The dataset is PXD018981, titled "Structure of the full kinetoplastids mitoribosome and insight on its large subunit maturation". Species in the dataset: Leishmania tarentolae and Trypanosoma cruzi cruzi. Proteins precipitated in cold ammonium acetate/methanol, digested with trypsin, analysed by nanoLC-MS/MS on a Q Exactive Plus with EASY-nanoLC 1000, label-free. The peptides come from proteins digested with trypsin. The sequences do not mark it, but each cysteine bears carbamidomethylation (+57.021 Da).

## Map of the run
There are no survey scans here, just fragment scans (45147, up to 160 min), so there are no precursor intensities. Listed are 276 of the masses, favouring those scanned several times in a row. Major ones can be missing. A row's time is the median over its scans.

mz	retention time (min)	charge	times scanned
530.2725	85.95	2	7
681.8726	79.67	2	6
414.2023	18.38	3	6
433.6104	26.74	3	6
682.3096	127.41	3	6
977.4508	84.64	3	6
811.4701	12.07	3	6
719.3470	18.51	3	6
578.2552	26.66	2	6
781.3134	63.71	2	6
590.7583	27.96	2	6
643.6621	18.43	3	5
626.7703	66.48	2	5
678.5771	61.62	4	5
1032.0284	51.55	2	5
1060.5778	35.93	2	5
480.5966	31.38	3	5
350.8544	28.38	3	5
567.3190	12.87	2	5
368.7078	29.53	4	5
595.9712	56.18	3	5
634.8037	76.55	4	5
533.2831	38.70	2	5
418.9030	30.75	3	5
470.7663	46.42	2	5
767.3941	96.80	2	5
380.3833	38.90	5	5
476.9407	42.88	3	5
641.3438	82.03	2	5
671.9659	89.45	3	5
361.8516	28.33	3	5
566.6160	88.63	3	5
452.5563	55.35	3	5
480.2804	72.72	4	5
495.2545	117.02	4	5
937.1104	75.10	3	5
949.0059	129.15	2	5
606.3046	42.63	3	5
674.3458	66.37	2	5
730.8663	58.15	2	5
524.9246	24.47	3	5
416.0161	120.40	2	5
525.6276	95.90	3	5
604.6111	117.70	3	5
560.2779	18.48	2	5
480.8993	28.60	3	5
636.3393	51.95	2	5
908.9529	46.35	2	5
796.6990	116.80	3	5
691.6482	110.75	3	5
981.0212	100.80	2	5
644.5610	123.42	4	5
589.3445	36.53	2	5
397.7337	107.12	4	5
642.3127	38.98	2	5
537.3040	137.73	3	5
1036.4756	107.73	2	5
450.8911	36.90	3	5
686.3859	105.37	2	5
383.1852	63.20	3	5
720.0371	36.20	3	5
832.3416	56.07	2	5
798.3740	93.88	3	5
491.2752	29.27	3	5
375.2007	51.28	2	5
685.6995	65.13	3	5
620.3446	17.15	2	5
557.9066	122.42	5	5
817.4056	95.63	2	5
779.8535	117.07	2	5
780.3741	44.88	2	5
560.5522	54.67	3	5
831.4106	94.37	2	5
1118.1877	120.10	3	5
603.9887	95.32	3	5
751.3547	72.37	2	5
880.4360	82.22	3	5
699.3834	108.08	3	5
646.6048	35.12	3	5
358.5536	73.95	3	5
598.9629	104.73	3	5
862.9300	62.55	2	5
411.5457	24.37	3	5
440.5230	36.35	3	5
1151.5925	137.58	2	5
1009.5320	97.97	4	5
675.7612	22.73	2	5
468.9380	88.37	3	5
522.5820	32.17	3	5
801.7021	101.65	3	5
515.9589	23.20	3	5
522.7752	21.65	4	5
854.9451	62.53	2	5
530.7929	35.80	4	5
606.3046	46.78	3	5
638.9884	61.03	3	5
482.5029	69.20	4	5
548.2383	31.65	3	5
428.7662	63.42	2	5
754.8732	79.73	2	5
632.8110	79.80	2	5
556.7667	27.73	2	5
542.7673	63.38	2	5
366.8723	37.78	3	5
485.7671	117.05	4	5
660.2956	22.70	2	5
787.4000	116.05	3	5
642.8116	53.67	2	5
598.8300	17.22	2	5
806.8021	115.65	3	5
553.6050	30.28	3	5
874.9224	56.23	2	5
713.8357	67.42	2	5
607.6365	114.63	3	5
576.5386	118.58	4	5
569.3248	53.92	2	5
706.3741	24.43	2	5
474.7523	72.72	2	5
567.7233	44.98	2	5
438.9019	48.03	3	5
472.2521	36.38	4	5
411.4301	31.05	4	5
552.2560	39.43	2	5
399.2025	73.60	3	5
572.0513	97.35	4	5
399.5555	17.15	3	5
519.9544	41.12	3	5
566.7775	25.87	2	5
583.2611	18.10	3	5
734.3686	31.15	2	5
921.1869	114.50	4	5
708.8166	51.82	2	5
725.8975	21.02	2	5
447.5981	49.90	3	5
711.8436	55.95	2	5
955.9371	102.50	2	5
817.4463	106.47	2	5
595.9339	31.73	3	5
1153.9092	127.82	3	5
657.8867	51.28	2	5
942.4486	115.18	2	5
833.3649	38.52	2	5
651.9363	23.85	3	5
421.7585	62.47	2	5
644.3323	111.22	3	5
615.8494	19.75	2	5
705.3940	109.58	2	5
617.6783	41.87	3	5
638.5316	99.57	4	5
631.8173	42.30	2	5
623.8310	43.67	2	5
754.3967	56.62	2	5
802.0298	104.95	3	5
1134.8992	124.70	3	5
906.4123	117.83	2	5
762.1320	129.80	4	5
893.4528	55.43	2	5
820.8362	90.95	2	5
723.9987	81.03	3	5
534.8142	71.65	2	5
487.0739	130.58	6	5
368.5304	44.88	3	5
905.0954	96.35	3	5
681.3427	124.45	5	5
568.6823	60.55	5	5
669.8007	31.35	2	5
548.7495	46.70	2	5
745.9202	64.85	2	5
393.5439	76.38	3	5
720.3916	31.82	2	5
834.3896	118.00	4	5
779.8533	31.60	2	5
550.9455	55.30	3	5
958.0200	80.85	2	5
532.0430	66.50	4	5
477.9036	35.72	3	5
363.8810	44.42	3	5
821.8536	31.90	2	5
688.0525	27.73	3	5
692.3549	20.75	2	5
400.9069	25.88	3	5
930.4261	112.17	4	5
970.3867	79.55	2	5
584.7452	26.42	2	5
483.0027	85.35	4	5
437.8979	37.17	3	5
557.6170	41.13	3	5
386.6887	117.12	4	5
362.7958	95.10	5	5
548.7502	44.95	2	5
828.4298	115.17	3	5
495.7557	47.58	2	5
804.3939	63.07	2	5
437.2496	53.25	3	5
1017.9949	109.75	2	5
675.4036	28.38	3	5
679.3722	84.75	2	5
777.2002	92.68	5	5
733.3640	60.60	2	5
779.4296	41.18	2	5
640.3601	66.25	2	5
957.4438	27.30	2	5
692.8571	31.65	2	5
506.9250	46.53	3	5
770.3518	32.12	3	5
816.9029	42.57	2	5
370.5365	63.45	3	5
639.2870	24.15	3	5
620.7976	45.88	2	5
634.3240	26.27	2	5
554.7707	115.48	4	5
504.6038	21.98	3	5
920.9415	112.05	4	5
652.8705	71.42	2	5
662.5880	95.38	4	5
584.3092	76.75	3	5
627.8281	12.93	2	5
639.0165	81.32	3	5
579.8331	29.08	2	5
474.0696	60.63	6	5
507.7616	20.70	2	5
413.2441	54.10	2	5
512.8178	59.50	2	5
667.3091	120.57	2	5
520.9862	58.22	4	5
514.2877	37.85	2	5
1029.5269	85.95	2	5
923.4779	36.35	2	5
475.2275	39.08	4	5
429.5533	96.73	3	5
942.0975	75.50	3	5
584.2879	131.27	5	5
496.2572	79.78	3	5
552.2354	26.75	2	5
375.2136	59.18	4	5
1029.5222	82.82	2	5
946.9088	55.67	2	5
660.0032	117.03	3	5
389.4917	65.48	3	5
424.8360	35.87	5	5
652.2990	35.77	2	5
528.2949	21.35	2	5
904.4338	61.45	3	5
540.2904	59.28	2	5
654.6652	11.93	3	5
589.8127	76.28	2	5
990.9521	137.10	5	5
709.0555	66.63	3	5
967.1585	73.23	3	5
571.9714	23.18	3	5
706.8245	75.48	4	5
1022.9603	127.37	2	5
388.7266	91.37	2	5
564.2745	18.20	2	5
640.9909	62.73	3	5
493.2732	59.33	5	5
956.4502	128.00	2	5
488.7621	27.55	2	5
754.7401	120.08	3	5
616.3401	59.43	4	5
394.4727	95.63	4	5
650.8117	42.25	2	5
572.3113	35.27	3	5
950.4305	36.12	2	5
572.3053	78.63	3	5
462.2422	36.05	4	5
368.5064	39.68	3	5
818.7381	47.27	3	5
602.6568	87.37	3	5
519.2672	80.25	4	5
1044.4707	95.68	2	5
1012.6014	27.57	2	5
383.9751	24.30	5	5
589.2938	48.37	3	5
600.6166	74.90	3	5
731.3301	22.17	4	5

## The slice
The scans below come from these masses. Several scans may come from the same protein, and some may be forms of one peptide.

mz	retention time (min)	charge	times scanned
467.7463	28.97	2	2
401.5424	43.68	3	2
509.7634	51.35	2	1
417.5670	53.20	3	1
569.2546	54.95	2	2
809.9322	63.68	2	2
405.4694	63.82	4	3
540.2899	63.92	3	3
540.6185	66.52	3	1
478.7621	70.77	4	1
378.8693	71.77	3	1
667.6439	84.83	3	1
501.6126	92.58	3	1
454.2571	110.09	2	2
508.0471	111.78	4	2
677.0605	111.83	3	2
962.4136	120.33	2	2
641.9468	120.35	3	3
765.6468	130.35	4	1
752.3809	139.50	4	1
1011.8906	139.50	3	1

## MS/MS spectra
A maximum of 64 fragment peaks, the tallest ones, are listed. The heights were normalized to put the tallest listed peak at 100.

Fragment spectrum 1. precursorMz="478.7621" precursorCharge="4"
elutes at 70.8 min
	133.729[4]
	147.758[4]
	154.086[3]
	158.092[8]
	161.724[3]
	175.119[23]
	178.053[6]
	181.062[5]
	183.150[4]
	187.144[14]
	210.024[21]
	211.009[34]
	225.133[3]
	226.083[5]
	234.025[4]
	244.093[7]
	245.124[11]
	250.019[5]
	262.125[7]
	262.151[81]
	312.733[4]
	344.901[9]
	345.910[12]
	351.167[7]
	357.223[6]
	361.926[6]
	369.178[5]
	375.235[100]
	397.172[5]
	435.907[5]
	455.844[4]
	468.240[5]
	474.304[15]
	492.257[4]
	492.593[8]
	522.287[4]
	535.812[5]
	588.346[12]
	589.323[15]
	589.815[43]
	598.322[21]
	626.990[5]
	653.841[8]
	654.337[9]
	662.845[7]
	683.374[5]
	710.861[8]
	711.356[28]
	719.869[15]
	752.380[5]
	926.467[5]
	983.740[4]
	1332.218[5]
Plausible peptides: {"QDGLVKRPSVDENVISR": "probable, 90%"}
From: Uncharacterized protein (Tc00.1047053511445.130, Q4DIY1, Trypanosoma cruzi)
Assigned peaks: 375.235 (y3) | 262.151 (y2) | 589.815 (b11-NH3^2) | 711.356 (b13-NH3^2) | 175.119 (y1) | 598.322 (b11^2) | 474.304 (y4) | 719.869 (b13^2) | 589.323 (b11-H2O^2) | 588.346 (y5) | 245.124 (y2-NH3) | 654.337 (b12-NH3^2) | 158.092 (y1-NH3) | 653.841 (b12-H2O^2) | 710.861 (b13-H2O^2) | 244.093 (b2) | 662.845 (b12^2) | 357.223 (y3-H2O) | 397.172 (b4-NH3) | 226.083 (b2-H2O)

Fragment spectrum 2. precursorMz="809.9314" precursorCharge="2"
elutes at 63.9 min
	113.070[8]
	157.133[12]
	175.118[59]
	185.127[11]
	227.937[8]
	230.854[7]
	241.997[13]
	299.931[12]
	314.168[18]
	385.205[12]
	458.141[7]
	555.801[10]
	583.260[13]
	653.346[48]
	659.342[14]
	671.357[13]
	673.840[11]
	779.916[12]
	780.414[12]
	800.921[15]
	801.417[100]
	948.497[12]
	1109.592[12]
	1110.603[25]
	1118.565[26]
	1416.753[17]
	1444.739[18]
Plausible peptides: {"ALEAVGNRHPNWVR": "probable, 90%"}
From: Uncharacterized protein (Tc00.1047053511445.130, Q4DIY1, Trypanosoma cruzi)
Assigned peaks: 801.417 (p-NH3^2) | 175.118 (y1) | 653.346 (y11^2) | 1118.565 (y9-NH3) | 314.168 (b3) | 1444.739 (b13) | 800.921 (p-H2O^2) | 671.357 (y5) | 385.205 (b4) | 157.133 (a2) | 948.497 (b9) | 185.127 (b2)

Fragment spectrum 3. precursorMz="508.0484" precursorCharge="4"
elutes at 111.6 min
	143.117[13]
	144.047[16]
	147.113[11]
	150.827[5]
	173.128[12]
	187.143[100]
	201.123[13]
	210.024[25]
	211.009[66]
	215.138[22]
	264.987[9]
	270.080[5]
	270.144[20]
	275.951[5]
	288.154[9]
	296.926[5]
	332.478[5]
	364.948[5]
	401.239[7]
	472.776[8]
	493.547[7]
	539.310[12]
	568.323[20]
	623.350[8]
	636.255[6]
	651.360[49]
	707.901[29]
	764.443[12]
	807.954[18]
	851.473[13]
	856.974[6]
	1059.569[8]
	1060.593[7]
Plausible peptides: {"TLLSSLIGGKDAAVRETVAK": "secure, 99%"}
From: Uncharacterized protein (Tc00.1047053511445.130, Q4DIY1, Trypanosoma cruzi)
Assigned peaks: 187.143 (a2) | 651.360 (y13^2) | 707.901 (y14^2) | 215.138 (b2) | 270.144 (internal-LSS-H2O) | 807.954 (y16^2) | 851.473 (y17^2) | 201.123 (y2-NH3) | 764.443 (y15^2) | 147.113 (y1) | 288.154 (internal-LSS) | 472.776 (y9^2) | 1059.569 (y10) | 401.239 (y4-NH3) | 856.974 (b17^2)

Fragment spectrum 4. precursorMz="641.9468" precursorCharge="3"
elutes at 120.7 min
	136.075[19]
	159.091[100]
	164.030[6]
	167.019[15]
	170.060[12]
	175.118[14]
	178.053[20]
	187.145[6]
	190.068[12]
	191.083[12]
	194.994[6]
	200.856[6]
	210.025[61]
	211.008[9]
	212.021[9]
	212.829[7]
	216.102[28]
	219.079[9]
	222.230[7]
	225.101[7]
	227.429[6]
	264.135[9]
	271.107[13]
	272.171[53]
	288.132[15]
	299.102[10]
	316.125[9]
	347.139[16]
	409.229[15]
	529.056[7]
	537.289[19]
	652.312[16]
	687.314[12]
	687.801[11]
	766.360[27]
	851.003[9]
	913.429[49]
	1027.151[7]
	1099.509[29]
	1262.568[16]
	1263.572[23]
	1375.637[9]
Plausible peptides: {"WESMQYWFNDQHPR": "secure, 99%"}
From: Uncharacterized protein (Tc00.1047053511445.130, Q4DIY1, Trypanosoma cruzi)
Assigned peaks: 159.091 (W immonium) | 272.171 (y2) | 913.429 (y7) | 1099.509 (y8) | 766.360 (y6) | 1263.572 (y9 13C) | 136.075 (Y immonium) | 537.289 (y4) | 1262.568 (y9) | 652.312 (y5) | 347.139 (internal-SMQ) | 409.229 (y3) | 288.132 (a2) | 175.118 (y1) | 191.083 (internal-SM-CO) | 687.314 (y10-NH3^2) | 219.079 (internal-SM) | 316.125 (b2)

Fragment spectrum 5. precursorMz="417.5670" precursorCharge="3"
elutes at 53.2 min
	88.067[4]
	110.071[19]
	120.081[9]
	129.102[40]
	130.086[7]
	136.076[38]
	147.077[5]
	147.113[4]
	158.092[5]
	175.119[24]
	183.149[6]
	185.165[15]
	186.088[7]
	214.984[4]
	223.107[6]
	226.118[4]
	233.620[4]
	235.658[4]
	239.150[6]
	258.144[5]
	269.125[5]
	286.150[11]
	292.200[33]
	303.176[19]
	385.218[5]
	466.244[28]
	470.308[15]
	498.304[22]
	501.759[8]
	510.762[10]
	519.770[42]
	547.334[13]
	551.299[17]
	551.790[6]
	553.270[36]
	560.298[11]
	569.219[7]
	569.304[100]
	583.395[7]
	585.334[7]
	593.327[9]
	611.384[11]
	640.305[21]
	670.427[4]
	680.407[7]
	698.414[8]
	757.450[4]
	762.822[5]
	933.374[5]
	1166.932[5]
Plausible peptides: {"IVRELSSYQR": "secure, 99%"}
From: Uncharacterized protein (Tc00.1047053511445.130, Q4DIY1, Trypanosoma cruzi)
Assigned peaks: 569.304 (y9^2) | 519.770 (y8^2) | 136.076 (Y immonium) | 553.270 (y4) | 466.244 (y3) | 175.119 (y1) | 498.304 (b4) | 640.305 (y5) | 303.176 (y2) | 470.308 (a4) | 185.165 (a2) | 611.384 (b5) | 286.150 (y2-NH3) | 560.298 (y9-H2O^2) | 510.762 (y8-H2O^2) | 698.414 (b6) | 583.395 (a5) | 680.407 (b6-H2O) | 385.218 (internal-VRE) | 158.092 (y1-NH3) | 670.427 (a6) | 233.620 (y3^2)

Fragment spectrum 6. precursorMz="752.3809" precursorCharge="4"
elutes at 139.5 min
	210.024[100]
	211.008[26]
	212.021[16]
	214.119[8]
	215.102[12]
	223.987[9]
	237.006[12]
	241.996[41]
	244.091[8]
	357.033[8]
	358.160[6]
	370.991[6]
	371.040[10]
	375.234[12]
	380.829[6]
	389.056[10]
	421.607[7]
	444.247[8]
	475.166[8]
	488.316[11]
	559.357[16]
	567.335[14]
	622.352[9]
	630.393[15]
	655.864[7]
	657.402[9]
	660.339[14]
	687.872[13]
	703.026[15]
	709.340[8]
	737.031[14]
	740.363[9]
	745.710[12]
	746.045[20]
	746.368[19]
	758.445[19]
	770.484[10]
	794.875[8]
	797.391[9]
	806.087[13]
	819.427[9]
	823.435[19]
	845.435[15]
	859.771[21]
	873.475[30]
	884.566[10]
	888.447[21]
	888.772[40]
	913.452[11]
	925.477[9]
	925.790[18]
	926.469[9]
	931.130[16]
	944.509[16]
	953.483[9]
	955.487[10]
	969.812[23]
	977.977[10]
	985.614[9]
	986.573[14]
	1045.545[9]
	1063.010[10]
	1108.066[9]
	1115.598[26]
Plausible peptides: {"VDQSCEMLRQLGVDMKELDQAALSIR at M+1": "secure, 98%"}
From: Uncharacterized protein (Tc00.1047053511445.130, Q4DIY1, Trypanosoma cruzi)
Assigned peaks: 873.475 (y8) | 1115.598 (y10) | 888.447 (y23^3) | 823.435 (y15^2) | 758.445 (y7) | 931.130 (y24^3) | 559.357 (y5) | 630.393 (y6) | 986.573 (y9) | 687.872 (y12^2) | 806.087 (y21^3) | 215.102 (b2) | 375.234 (y3) | 488.316 (y4) | 622.352 (y11^2) | 709.340 (b12^2) | 358.160 (internal-ELD)

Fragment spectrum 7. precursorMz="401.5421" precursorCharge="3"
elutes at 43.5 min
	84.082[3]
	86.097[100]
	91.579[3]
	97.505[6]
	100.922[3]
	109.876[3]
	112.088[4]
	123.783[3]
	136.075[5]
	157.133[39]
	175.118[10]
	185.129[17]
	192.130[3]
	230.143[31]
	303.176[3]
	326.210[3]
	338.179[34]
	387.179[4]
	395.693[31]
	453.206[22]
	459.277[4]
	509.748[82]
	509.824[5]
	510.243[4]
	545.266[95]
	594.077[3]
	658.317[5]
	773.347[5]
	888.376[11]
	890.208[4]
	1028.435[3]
Plausible peptides: {"LALDDTDRQR": "secure, 99%"}
From: Uncharacterized protein (Tc00.1047053511445.130, Q4DIY1, Trypanosoma cruzi)
Assigned peaks: 86.097 (L/I immonium) | 545.266 (y9^2) | 509.748 (y8^2) | 157.133 (a2) | 338.179 (y5^2) | 395.693 (y6^2) | 230.143 (y3^2) | 453.206 (y7^2) | 185.129 (b2) | 888.376 (y7-NH3) | 175.118 (y1) | 773.347 (y6-NH3) | 387.179 (y6-NH3^2) | 112.088 (R-NH3 immonium) | 459.277 (y3) | 303.176 (y2)

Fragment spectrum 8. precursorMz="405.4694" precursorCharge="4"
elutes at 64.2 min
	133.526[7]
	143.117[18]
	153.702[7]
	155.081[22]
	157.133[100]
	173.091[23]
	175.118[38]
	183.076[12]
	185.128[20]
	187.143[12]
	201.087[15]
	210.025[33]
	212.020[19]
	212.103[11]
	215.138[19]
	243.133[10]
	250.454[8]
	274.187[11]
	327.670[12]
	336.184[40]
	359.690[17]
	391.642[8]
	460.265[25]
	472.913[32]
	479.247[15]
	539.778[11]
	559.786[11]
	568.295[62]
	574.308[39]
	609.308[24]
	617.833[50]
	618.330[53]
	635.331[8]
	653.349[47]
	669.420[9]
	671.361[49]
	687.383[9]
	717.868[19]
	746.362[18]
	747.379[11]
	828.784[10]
The same neutral mass as scan 2, in a different charge state and at about the same time. Recurring here: scan 2's b2, y1, y5 and y11^2.
Plausible peptides: {"ALEAVGNRHPNWVR": "secure, 99%"}
From: Uncharacterized protein (Tc00.1047053511445.130, Q4DIY1, Trypanosoma cruzi)
Assigned peaks: 157.133 (a2) | 568.295 (y9^2) | 618.330 (y10^2 13C) | 617.833 (y10^2) | 671.361 (y5) | 653.349 (y11^2) | 336.184 (y5^2) | 574.308 (y4) | 175.118 (y1) | 460.265 (y3) | 173.091 (internal-EA-CO) | 185.128 (b2) | 215.138 (internal-LE-CO) | 717.868 (y12^2) | 201.087 (internal-EA) | 183.076 (internal-EA-H2O) | 327.670 (y5-NH3^2) | 274.187 (y2) | 212.103 (internal-PN) | 559.786 (y9-NH3^2) | 243.133 (internal-LE)

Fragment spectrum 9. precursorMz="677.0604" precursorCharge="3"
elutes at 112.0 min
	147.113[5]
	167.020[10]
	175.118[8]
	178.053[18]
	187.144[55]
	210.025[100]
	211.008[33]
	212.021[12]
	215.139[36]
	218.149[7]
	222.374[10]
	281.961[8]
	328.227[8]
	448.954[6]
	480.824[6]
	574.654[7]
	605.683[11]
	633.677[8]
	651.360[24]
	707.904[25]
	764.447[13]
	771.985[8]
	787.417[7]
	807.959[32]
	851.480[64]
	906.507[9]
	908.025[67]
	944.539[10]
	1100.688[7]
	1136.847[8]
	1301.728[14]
The same neutral mass as scan 3, at another charge and at about the same time. Recurring here: that scan's b2, y1, y13^2, y14^2, y15^2, y16^2 and y17^2.
Plausible peptides: {"TLLSSLIGGKDAAVRETVAK": "probable, 90%"}
From: Uncharacterized protein (Tc00.1047053511445.130, Q4DIY1, Trypanosoma cruzi)
Assigned peaks: 908.025 (y18^2) | 851.480 (y17^2) | 187.144 (a2) | 215.139 (b2) | 807.959 (y16^2) | 707.904 (y14^2) | 651.360 (y13^2) | 1301.728 (y13) | 764.447 (y15^2) | 605.683 (y18^3) | 944.539 (y9) | 906.507 (b18^2) | 328.227 (b3) | 218.149 (y2) | 147.113 (y1)

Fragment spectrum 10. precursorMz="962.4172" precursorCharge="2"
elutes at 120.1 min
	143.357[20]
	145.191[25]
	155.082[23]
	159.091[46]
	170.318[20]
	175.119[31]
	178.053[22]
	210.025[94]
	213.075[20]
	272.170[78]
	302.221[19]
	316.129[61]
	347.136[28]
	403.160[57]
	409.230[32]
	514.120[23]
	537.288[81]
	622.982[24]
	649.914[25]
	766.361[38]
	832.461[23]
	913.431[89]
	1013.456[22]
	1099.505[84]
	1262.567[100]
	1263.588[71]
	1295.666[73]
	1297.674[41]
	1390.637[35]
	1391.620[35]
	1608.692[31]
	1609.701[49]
The same neutral mass as scan 4, at another charge. Recurring here: that scan's y1, y2, y3, y4, y6, y7, y8 and y9.
Plausible peptides: {"WESMQYWFNDQHPR": "secure, 99%"}
From: Uncharacterized protein (Tc00.1047053511445.130, Q4DIY1, Trypanosoma cruzi)
Assigned peaks: 1262.567 (y9) | 913.431 (y7) | 1099.505 (y8) | 537.288 (y4) | 272.170 (y2) | 316.129 (b2) | 403.160 (b3) | 1609.701 (y12 13C) | 159.091 (W immonium) | 766.361 (y6) | 1390.637 (y10) | 409.230 (y3) | 1608.692 (y12) | 175.119 (y1) | 347.136 (internal-SMQ)

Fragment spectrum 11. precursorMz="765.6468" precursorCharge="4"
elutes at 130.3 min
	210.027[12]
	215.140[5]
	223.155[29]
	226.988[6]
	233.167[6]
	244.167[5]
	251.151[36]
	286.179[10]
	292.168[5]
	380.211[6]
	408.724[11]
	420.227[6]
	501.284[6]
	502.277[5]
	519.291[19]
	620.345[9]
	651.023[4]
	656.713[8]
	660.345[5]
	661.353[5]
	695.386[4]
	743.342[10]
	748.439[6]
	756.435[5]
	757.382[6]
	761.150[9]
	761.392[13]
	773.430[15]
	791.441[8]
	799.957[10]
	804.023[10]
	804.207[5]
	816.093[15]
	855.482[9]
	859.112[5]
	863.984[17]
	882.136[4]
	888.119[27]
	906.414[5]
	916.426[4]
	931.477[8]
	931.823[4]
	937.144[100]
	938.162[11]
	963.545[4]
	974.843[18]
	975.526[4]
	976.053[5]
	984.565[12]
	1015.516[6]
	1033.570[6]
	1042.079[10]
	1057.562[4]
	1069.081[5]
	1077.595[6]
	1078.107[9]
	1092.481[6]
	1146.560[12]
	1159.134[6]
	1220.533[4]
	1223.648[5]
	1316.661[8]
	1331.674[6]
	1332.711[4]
Plausible peptides: {"HLFSEEYADQLQSIIAIREERELNR": "secure, 99%"}
From: Uncharacterized protein (Tc00.1047053511445.130, Q4DIY1, Trypanosoma cruzi)
Assigned peaks: 937.144 (y23^3) | 251.151 (b2) | 223.155 (a2) | 888.119 (y22^3) | 974.843 (y24^3) | 863.984 (y14^2) | 816.093 (y20^3) | 761.392 (p-NH3^4) | 984.565 (y16^2) | 408.724 (y6^2) | 799.957 (y13^2) | 743.342 (b6) | 1042.079 (y17^2) | 855.482 (y14-NH3^2) | 761.150 (p-H2O^4) | 656.713 (y16^3) | 791.441 (y13-NH3^2) | 1331.674 (y22^2) | 380.211 (b3-H2O) | 1077.595 (y18^2) | 1159.134 (y19^2) | 1033.570 (y17-NH3^2) | 1092.481 (b9) | 906.414 (b7) | 859.112 (y21^3) | 1223.648 (y20^2) | 976.053 (y16-NH3^2) | 1069.081 (y18-NH3^2) | 756.435 (y12^2) | 1220.533 (b10)

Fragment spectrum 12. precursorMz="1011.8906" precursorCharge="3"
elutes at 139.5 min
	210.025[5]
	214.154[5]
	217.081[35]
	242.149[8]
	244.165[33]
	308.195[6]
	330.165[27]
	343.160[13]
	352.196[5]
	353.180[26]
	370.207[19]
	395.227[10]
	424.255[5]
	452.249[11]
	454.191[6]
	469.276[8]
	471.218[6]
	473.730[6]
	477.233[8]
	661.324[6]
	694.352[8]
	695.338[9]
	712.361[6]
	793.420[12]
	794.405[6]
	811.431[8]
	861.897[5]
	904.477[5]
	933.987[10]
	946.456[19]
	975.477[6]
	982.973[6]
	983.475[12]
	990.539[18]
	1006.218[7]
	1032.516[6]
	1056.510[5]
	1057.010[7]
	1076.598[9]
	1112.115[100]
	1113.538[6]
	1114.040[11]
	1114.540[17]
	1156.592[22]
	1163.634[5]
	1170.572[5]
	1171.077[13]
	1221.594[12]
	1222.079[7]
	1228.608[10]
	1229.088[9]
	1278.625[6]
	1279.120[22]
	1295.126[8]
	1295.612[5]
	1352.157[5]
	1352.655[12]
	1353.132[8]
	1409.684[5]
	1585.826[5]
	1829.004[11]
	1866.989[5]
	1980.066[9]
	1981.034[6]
Plausible peptides: {"QLQVQDVPPISPAAESLLSKFEEVAIPK": "probable, 90%"}
From: Uncharacterized protein (Tc00.1047053511445.130, Q4DIY1, Trypanosoma cruzi)
Assigned peaks: 1112.115 (y21^2) | 244.165 (y2) | 330.165 (internal-ESL) | 353.180 (b3-NH3) | 370.207 (b3) | 343.160 (internal-VQD) | 793.420 (b7-H2O) | 1829.004 (y17) | 452.249 (b4-NH3) | 395.227 (internal-PPIS) | 695.338 (b6-NH3) | 242.149 (b2) | 811.431 (b7) | 694.352 (b6-H2O) | 469.276 (b4) | 1006.218 (p-NH3^3) | 308.195 (internal-PPI) | 794.405 (b7-NH3) | 712.361 (b6) | 471.218 (internal-QVQD) | 214.154 (a2) | 352.196 (b3-H2O)

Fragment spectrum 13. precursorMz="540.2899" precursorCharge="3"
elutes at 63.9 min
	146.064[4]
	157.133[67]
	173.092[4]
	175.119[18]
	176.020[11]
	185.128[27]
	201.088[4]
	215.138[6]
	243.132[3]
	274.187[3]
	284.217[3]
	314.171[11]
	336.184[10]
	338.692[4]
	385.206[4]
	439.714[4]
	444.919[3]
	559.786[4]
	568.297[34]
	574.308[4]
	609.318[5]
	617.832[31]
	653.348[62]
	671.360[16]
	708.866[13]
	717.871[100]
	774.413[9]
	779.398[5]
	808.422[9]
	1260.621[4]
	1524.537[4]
Same neutral mass as scan 2, in a different charge state and at about the same time. The peaks in common include scan 2's b2, b3, b4, y1, y5 and y11^2.
Plausible peptides: {"ALEAVGNRHPNWVR": "secure, 99%"}
From: Uncharacterized protein (Tc00.1047053511445.130, Q4DIY1, Trypanosoma cruzi)
Assigned peaks: 717.871 (y12^2) | 157.133 (a2) | 653.348 (y11^2) | 568.297 (y9^2) | 617.832 (y10^2) | 185.128 (b2) | 175.119 (y1) | 671.360 (y5) | 708.866 (y12-H2O^2) | 314.171 (b3) | 336.184 (y5^2) | 808.422 (y6) | 774.413 (y13^2) | 215.138 (internal-LE-CO) | 609.318 (y10-NH3^2) | 574.308 (y4) | 173.092 (internal-EA-CO) | 201.088 (internal-EA) | 559.786 (y9-NH3^2) | 385.206 (b4) | 274.187 (y2) | 243.132 (internal-LE)

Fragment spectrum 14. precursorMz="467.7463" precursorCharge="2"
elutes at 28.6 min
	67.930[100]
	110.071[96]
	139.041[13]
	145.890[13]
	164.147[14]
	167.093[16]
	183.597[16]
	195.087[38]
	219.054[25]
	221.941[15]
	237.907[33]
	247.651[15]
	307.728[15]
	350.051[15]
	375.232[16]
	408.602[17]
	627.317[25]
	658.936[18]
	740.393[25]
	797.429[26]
Plausible peptides: {"HGLHDLSR": "secure, 99%"}
From: Uncharacterized protein (Tc00.1047053511445.130, Q4DIY1, Trypanosoma cruzi)
Assigned peaks: 110.071 (H immonium) | 195.087 (b2) | 797.429 (y7) | 740.393 (y6) | 627.317 (y5) | 375.232 (y3) | 167.093 (a2)

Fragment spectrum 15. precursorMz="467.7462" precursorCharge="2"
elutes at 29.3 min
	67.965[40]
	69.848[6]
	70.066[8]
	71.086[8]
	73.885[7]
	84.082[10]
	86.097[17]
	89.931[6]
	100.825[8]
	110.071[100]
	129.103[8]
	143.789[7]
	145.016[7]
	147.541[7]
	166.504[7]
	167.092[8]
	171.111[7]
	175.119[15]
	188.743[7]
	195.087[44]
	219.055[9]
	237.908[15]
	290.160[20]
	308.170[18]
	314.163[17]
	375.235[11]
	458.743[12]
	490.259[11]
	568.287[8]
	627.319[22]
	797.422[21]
The same precursor as scan 14. The peaks in common include scan 14's b2, y3, y5 and y7.
Plausible peptides: {"HGLHDLSR": "secure, 99%"}
From: Uncharacterized protein (Tc00.1047053511445.130, Q4DIY1, Trypanosoma cruzi)
Assigned peaks: 110.071 (H immonium) | 195.087 (b2) | 627.319 (y5) | 797.422 (y7) | 290.160 (b3-H2O) | 308.170 (b3) | 86.097 (L/I immonium) | 314.163 (y5^2) | 175.119 (y1) | 458.743 (p-H2O^2) | 375.235 (y3) | 490.259 (y4) | 167.092 (a2) | 171.111 (internal-GL)

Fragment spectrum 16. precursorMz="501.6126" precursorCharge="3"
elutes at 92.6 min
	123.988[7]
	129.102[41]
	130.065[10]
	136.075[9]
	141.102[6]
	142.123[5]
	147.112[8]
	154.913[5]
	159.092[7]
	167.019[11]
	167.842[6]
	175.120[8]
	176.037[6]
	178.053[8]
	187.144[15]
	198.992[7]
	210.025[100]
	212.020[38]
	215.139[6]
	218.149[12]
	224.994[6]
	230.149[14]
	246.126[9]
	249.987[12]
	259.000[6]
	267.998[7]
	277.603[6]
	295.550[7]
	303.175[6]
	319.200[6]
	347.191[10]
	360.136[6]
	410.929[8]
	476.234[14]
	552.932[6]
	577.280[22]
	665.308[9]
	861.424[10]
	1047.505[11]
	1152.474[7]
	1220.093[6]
Plausible peptides: {"LTKLWGNLTEEAK": "secure, 99%"}
From: Uncharacterized protein (Tc00.1047053511445.130, Q4DIY1, Trypanosoma cruzi)
Assigned peaks: 129.102 (y1-H2O) | 577.280 (y5) | 187.144 (a2) | 476.234 (y4) | 218.149 (y2) | 1047.505 (y9) | 347.191 (y3) | 861.424 (y8) | 147.112 (y1) | 159.092 (W immonium) | 215.139 (b2) | 360.136 (internal-TEE)

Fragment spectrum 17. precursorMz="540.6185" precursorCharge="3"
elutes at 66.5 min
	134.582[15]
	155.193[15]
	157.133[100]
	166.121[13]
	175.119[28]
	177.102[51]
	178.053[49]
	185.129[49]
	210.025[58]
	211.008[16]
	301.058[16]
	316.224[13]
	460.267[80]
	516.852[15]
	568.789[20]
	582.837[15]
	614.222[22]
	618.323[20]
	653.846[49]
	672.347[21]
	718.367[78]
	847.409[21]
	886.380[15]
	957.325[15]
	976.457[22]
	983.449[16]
Compared with scan 8, this peptide measures about 0.99 Da heavier. Recurring here: scan 8's b2, y1 and y3. Moved by the same mass, divided by the ion's charge: that scan's y5 to 672.347, y9^2 to 568.789, y10^2 to 618.323, y11^2 to 653.846, y12^2 to 718.367.
Plausible peptides: {"ALEAVGNRHPN[+0.9840]WVR": "secure, 98%"}
From: Uncharacterized protein (Tc00.1047053511445.130, Q4DIY1, Trypanosoma cruzi)
Assigned peaks: 157.133 (a2) | 460.267 (y3) | 718.367 (y12^2) | 653.846 (y11^2) | 185.129 (b2) | 175.119 (y1) | 672.347 (y5) | 568.789 (y9^2) | 618.323 (y10^2)

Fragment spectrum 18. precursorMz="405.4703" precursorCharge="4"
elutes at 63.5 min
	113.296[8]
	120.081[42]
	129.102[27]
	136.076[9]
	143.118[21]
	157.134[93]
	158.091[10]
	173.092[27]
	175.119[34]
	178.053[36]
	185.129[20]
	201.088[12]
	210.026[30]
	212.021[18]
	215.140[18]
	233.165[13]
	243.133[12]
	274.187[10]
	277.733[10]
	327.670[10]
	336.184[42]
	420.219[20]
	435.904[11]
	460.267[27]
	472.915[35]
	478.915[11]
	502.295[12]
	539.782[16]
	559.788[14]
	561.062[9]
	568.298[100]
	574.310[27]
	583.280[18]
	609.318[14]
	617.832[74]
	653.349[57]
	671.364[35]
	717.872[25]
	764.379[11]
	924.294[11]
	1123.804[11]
The same precursor as scan 8. The peaks in common include scan 8's y3, y4, y5, y5^2, y9^2, y10^2, y11^2 and y12^2.
Plausible peptides: {"ALEAVGNRHPNWVR": "secure, 99%"}
From: Uncharacterized protein (Tc00.1047053511445.130, Q4DIY1, Trypanosoma cruzi)
Assigned peaks: 568.298 (y9^2) | 157.134 (a2) | 617.832 (y10^2) | 653.349 (y11^2) | 336.184 (y5^2) | 671.364 (y5) | 175.119 (y1) | 460.267 (y3) | 574.310 (y4) | 173.092 (internal-EA-CO) | 717.872 (y12^2) | 185.129 (b2) | 215.140 (internal-LE-CO) | 539.782 (y8^2) | 559.788 (y9-NH3^2) | 609.318 (y10-NH3^2) | 243.133 (internal-LE) | 201.088 (internal-EA) | 435.904 (y11^3) | 478.915 (y12^3) | 327.670 (y5-NH3^2) | 158.091 (y1-NH3) | 274.187 (y2)

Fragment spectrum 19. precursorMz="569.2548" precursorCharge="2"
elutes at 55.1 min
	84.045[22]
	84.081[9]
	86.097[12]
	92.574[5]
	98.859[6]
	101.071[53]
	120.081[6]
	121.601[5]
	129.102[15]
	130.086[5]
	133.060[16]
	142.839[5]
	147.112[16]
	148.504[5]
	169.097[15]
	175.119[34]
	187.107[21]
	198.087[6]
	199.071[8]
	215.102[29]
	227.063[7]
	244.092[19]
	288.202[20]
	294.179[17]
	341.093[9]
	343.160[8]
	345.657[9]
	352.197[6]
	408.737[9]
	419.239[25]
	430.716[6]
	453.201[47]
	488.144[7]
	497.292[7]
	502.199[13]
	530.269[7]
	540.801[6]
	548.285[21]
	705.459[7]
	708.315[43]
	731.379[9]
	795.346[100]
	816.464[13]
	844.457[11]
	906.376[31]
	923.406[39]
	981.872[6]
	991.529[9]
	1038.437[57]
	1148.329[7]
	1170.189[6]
Plausible peptides: {"VDQSCEMLR": "secure, 99%"}
From: Uncharacterized protein (Tc00.1047053511445.130, Q4DIY1, Trypanosoma cruzi)
Assigned peaks: 795.346 (y6) | 1038.437 (y8) | 101.071 (Q immonium) | 453.201 (y7-H2O^2) | 708.315 (y5) | 923.406 (y7) | 175.119 (y1) | 906.376 (y7-NH3) | 215.102 (b2) | 419.239 (y3) | 84.045 (E-H2O immonium) | 548.285 (y4) | 187.107 (a2) | 288.202 (y2) | 244.092 (internal-DQ) | 86.097 (L/I immonium) | 345.657 (y5-H2O^2) | 343.160 (b3) | 530.269 (y4-H2O)

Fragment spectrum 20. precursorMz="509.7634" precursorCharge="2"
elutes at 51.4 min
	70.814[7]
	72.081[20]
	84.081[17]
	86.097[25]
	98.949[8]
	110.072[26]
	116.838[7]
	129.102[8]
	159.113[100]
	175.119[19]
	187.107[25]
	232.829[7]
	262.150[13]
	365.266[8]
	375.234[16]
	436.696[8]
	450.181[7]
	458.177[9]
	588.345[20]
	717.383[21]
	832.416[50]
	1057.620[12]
Compared with scan 1, the neutral mass is about 893.51 Da lighter. Shared peaks include that scan's y1, y2, y3 and y5.
Plausible peptides: {"SVDENVISR": "secure, 99%"}
From: Uncharacterized protein (Tc00.1047053511445.130, Q4DIY1, Trypanosoma cruzi)
Assigned peaks: 159.113 (a2) | 832.416 (y7) | 187.107 (b2) | 86.097 (L/I immonium) | 717.383 (y6) | 72.081 (V immonium) | 588.345 (y5) | 175.119 (y1) | 375.234 (y3) | 262.150 (y2)

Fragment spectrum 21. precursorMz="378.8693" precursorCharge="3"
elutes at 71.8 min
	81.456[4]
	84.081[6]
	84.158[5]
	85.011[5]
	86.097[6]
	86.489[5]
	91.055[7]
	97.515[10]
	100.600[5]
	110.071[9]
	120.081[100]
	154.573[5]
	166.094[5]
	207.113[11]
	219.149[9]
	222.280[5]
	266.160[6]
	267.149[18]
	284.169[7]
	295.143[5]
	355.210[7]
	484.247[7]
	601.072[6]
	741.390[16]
Plausible peptides: {"VFFSAVEAHK": "favoured, 65%", "something unlisted": "outside chance, 35%"}
From: Uncharacterized protein (Tc00.1047053511445.130, Q4DIY1, Trypanosoma cruzi), if the peptide is right
Assigned peaks: 120.081 (F immonium) | 267.149 (y2-NH3) | 741.390 (y7) | 219.149 (a2) | 110.071 (H immonium) | 284.169 (y2) | 355.210 (y3) | 484.247 (y4) | 266.160 (y2-H2O) | 84.081 (K-NH3 immonium) | 295.143 (internal-FF)

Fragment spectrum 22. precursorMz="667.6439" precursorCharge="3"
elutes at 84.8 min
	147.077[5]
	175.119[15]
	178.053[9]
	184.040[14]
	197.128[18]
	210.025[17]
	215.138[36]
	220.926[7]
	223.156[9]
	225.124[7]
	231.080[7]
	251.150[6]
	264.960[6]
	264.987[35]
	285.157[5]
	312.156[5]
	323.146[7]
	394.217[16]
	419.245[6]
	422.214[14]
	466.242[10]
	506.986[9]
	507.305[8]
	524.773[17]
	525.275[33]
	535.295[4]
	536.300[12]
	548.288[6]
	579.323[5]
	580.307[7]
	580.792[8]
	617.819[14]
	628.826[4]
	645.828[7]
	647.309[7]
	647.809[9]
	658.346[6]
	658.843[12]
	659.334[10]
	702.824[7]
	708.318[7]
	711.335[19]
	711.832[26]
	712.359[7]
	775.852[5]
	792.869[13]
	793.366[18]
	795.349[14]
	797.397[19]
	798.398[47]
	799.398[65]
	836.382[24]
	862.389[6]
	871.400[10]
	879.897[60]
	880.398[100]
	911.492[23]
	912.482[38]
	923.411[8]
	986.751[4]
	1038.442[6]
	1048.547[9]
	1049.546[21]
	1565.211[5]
Compared with scan 19, the neutral mass is about 863.41 Da heavier. Recurring here: scan 19's y1, y3, y4, y6, y7 and y8.
Plausible peptides: {"ELSSYQRVDQSCEMLR": "secure, 99%"}
From: Uncharacterized protein (Tc00.1047053511445.130, Q4DIY1, Trypanosoma cruzi)
Assigned peaks: 880.398 (y14^2 13C) | 879.897 (y14^2) | 215.138 (a2) | 711.832 (y11^2 13C) | 836.382 (y13^2) | 711.335 (y11^2) | 793.366 (y12^2 13C) | 175.119 (y1) | 795.349 (y6) | 792.869 (y12^2) | 647.809 (b11^2 13C) | 923.411 (y7) | 647.309 (b11^2) | 225.124 (b2-H2O) | 708.318 (b6) | 702.824 (y11-NH3^2) | 1038.442 (y8) | 548.288 (y4) | 419.245 (y3) | 312.156 (b3-H2O)
Probable co-eluting peptide: VGQHISMIGFSR, charge 2, m/z 666.35; its peaks: 285.157 (b3) | 422.214 (b4) | 466.242 (y4) | 579.323 (y5) | 797.397 (y7)

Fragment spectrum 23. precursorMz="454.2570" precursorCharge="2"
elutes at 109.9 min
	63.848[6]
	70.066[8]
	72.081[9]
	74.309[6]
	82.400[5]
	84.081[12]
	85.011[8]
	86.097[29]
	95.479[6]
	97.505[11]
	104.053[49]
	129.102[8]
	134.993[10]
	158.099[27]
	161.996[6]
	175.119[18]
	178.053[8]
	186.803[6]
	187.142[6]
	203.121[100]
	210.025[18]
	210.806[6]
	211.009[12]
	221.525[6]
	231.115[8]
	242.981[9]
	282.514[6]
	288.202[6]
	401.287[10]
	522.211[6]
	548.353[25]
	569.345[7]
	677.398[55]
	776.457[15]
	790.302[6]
Plausible peptides: {"MVEFLLR": "secure, 99%"}
From: Uncharacterized protein (Tc00.1047053511445.130, Q4DIY1, Trypanosoma cruzi)
Assigned peaks: 203.121 (a2) | 677.398 (y5) | 104.053 (M immonium) | 86.097 (L/I immonium) | 548.353 (y4) | 175.119 (y1) | 776.457 (y6) | 401.287 (y3) | 72.081 (V immonium) | 231.115 (b2) | 288.202 (y2)

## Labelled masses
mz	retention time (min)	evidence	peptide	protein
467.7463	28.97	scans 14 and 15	HGLHDLSR	Uncharacterized protein (Q4DIY1)
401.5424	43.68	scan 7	LALDDTDRQR	Uncharacterized protein (Q4DIY1)
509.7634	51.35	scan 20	SVDENVISR	Uncharacterized protein (Q4DIY1)
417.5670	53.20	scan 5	IVRELSSYQR	Uncharacterized protein (Q4DIY1)
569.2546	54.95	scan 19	VDQSCEMLR	Uncharacterized protein (Q4DIY1)
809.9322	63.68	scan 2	ALEAVGNRHPNWVR	Uncharacterized protein (Q4DIY1)
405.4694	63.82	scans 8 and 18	ALEAVGNRHPNWVR	Uncharacterized protein (Q4DIY1)
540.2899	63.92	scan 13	ALEAVGNRHPNWVR	Uncharacterized protein (Q4DIY1)
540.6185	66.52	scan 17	ALEAVGNRHPN[+0.9840]WVR	Uncharacterized protein (Q4DIY1)
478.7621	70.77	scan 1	QDGLVKRPSVDENVISR	Uncharacterized protein (Q4DIY1)
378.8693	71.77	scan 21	VFFSAVEAHK (uncertain)	Uncharacterized protein (Q4DIY1), if the peptide is right
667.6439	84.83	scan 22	ELSSYQRVDQSCEMLR	Uncharacterized protein (Q4DIY1)
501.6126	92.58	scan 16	LTKLWGNLTEEAK	Uncharacterized protein (Q4DIY1)
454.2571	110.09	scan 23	MVEFLLR	Uncharacterized protein (Q4DIY1)
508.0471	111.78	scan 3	TLLSSLIGGKDAAVRETVAK	Uncharacterized protein (Q4DIY1)
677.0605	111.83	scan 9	TLLSSLIGGKDAAVRETVAK	Uncharacterized protein (Q4DIY1)
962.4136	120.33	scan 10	WESMQYWFNDQHPR	Uncharacterized protein (Q4DIY1)
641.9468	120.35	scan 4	WESMQYWFNDQHPR	Uncharacterized protein (Q4DIY1)
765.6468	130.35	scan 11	HLFSEEYADQLQSIIAIREERELNR	Uncharacterized protein (Q4DIY1)
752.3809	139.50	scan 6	VDQSCEMLRQLGVDMKELDQAALSIR at M+1	Uncharacterized protein (Q4DIY1)
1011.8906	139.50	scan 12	QLQVQDVPPISPAAESLLSKFEEVAIPK	Uncharacterized protein (Q4DIY1)

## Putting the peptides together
- Scans 1, 2, 3, 4, 5, 6, 7, 8, 9, 10, 11, 12, 13, 14, 15, 16, 17, 18, 19, 20, 22 and 23: 15 peptides of Uncharacterized protein (Tc00.1047053511445.130, Q4DIY1, Trypanosoma cruzi). These scans cover residues 127-140, 147-197, 378-384, 398-405, 439-458, 516-540 and 547-613 of its 874 residues. Scan 21 may belong here too.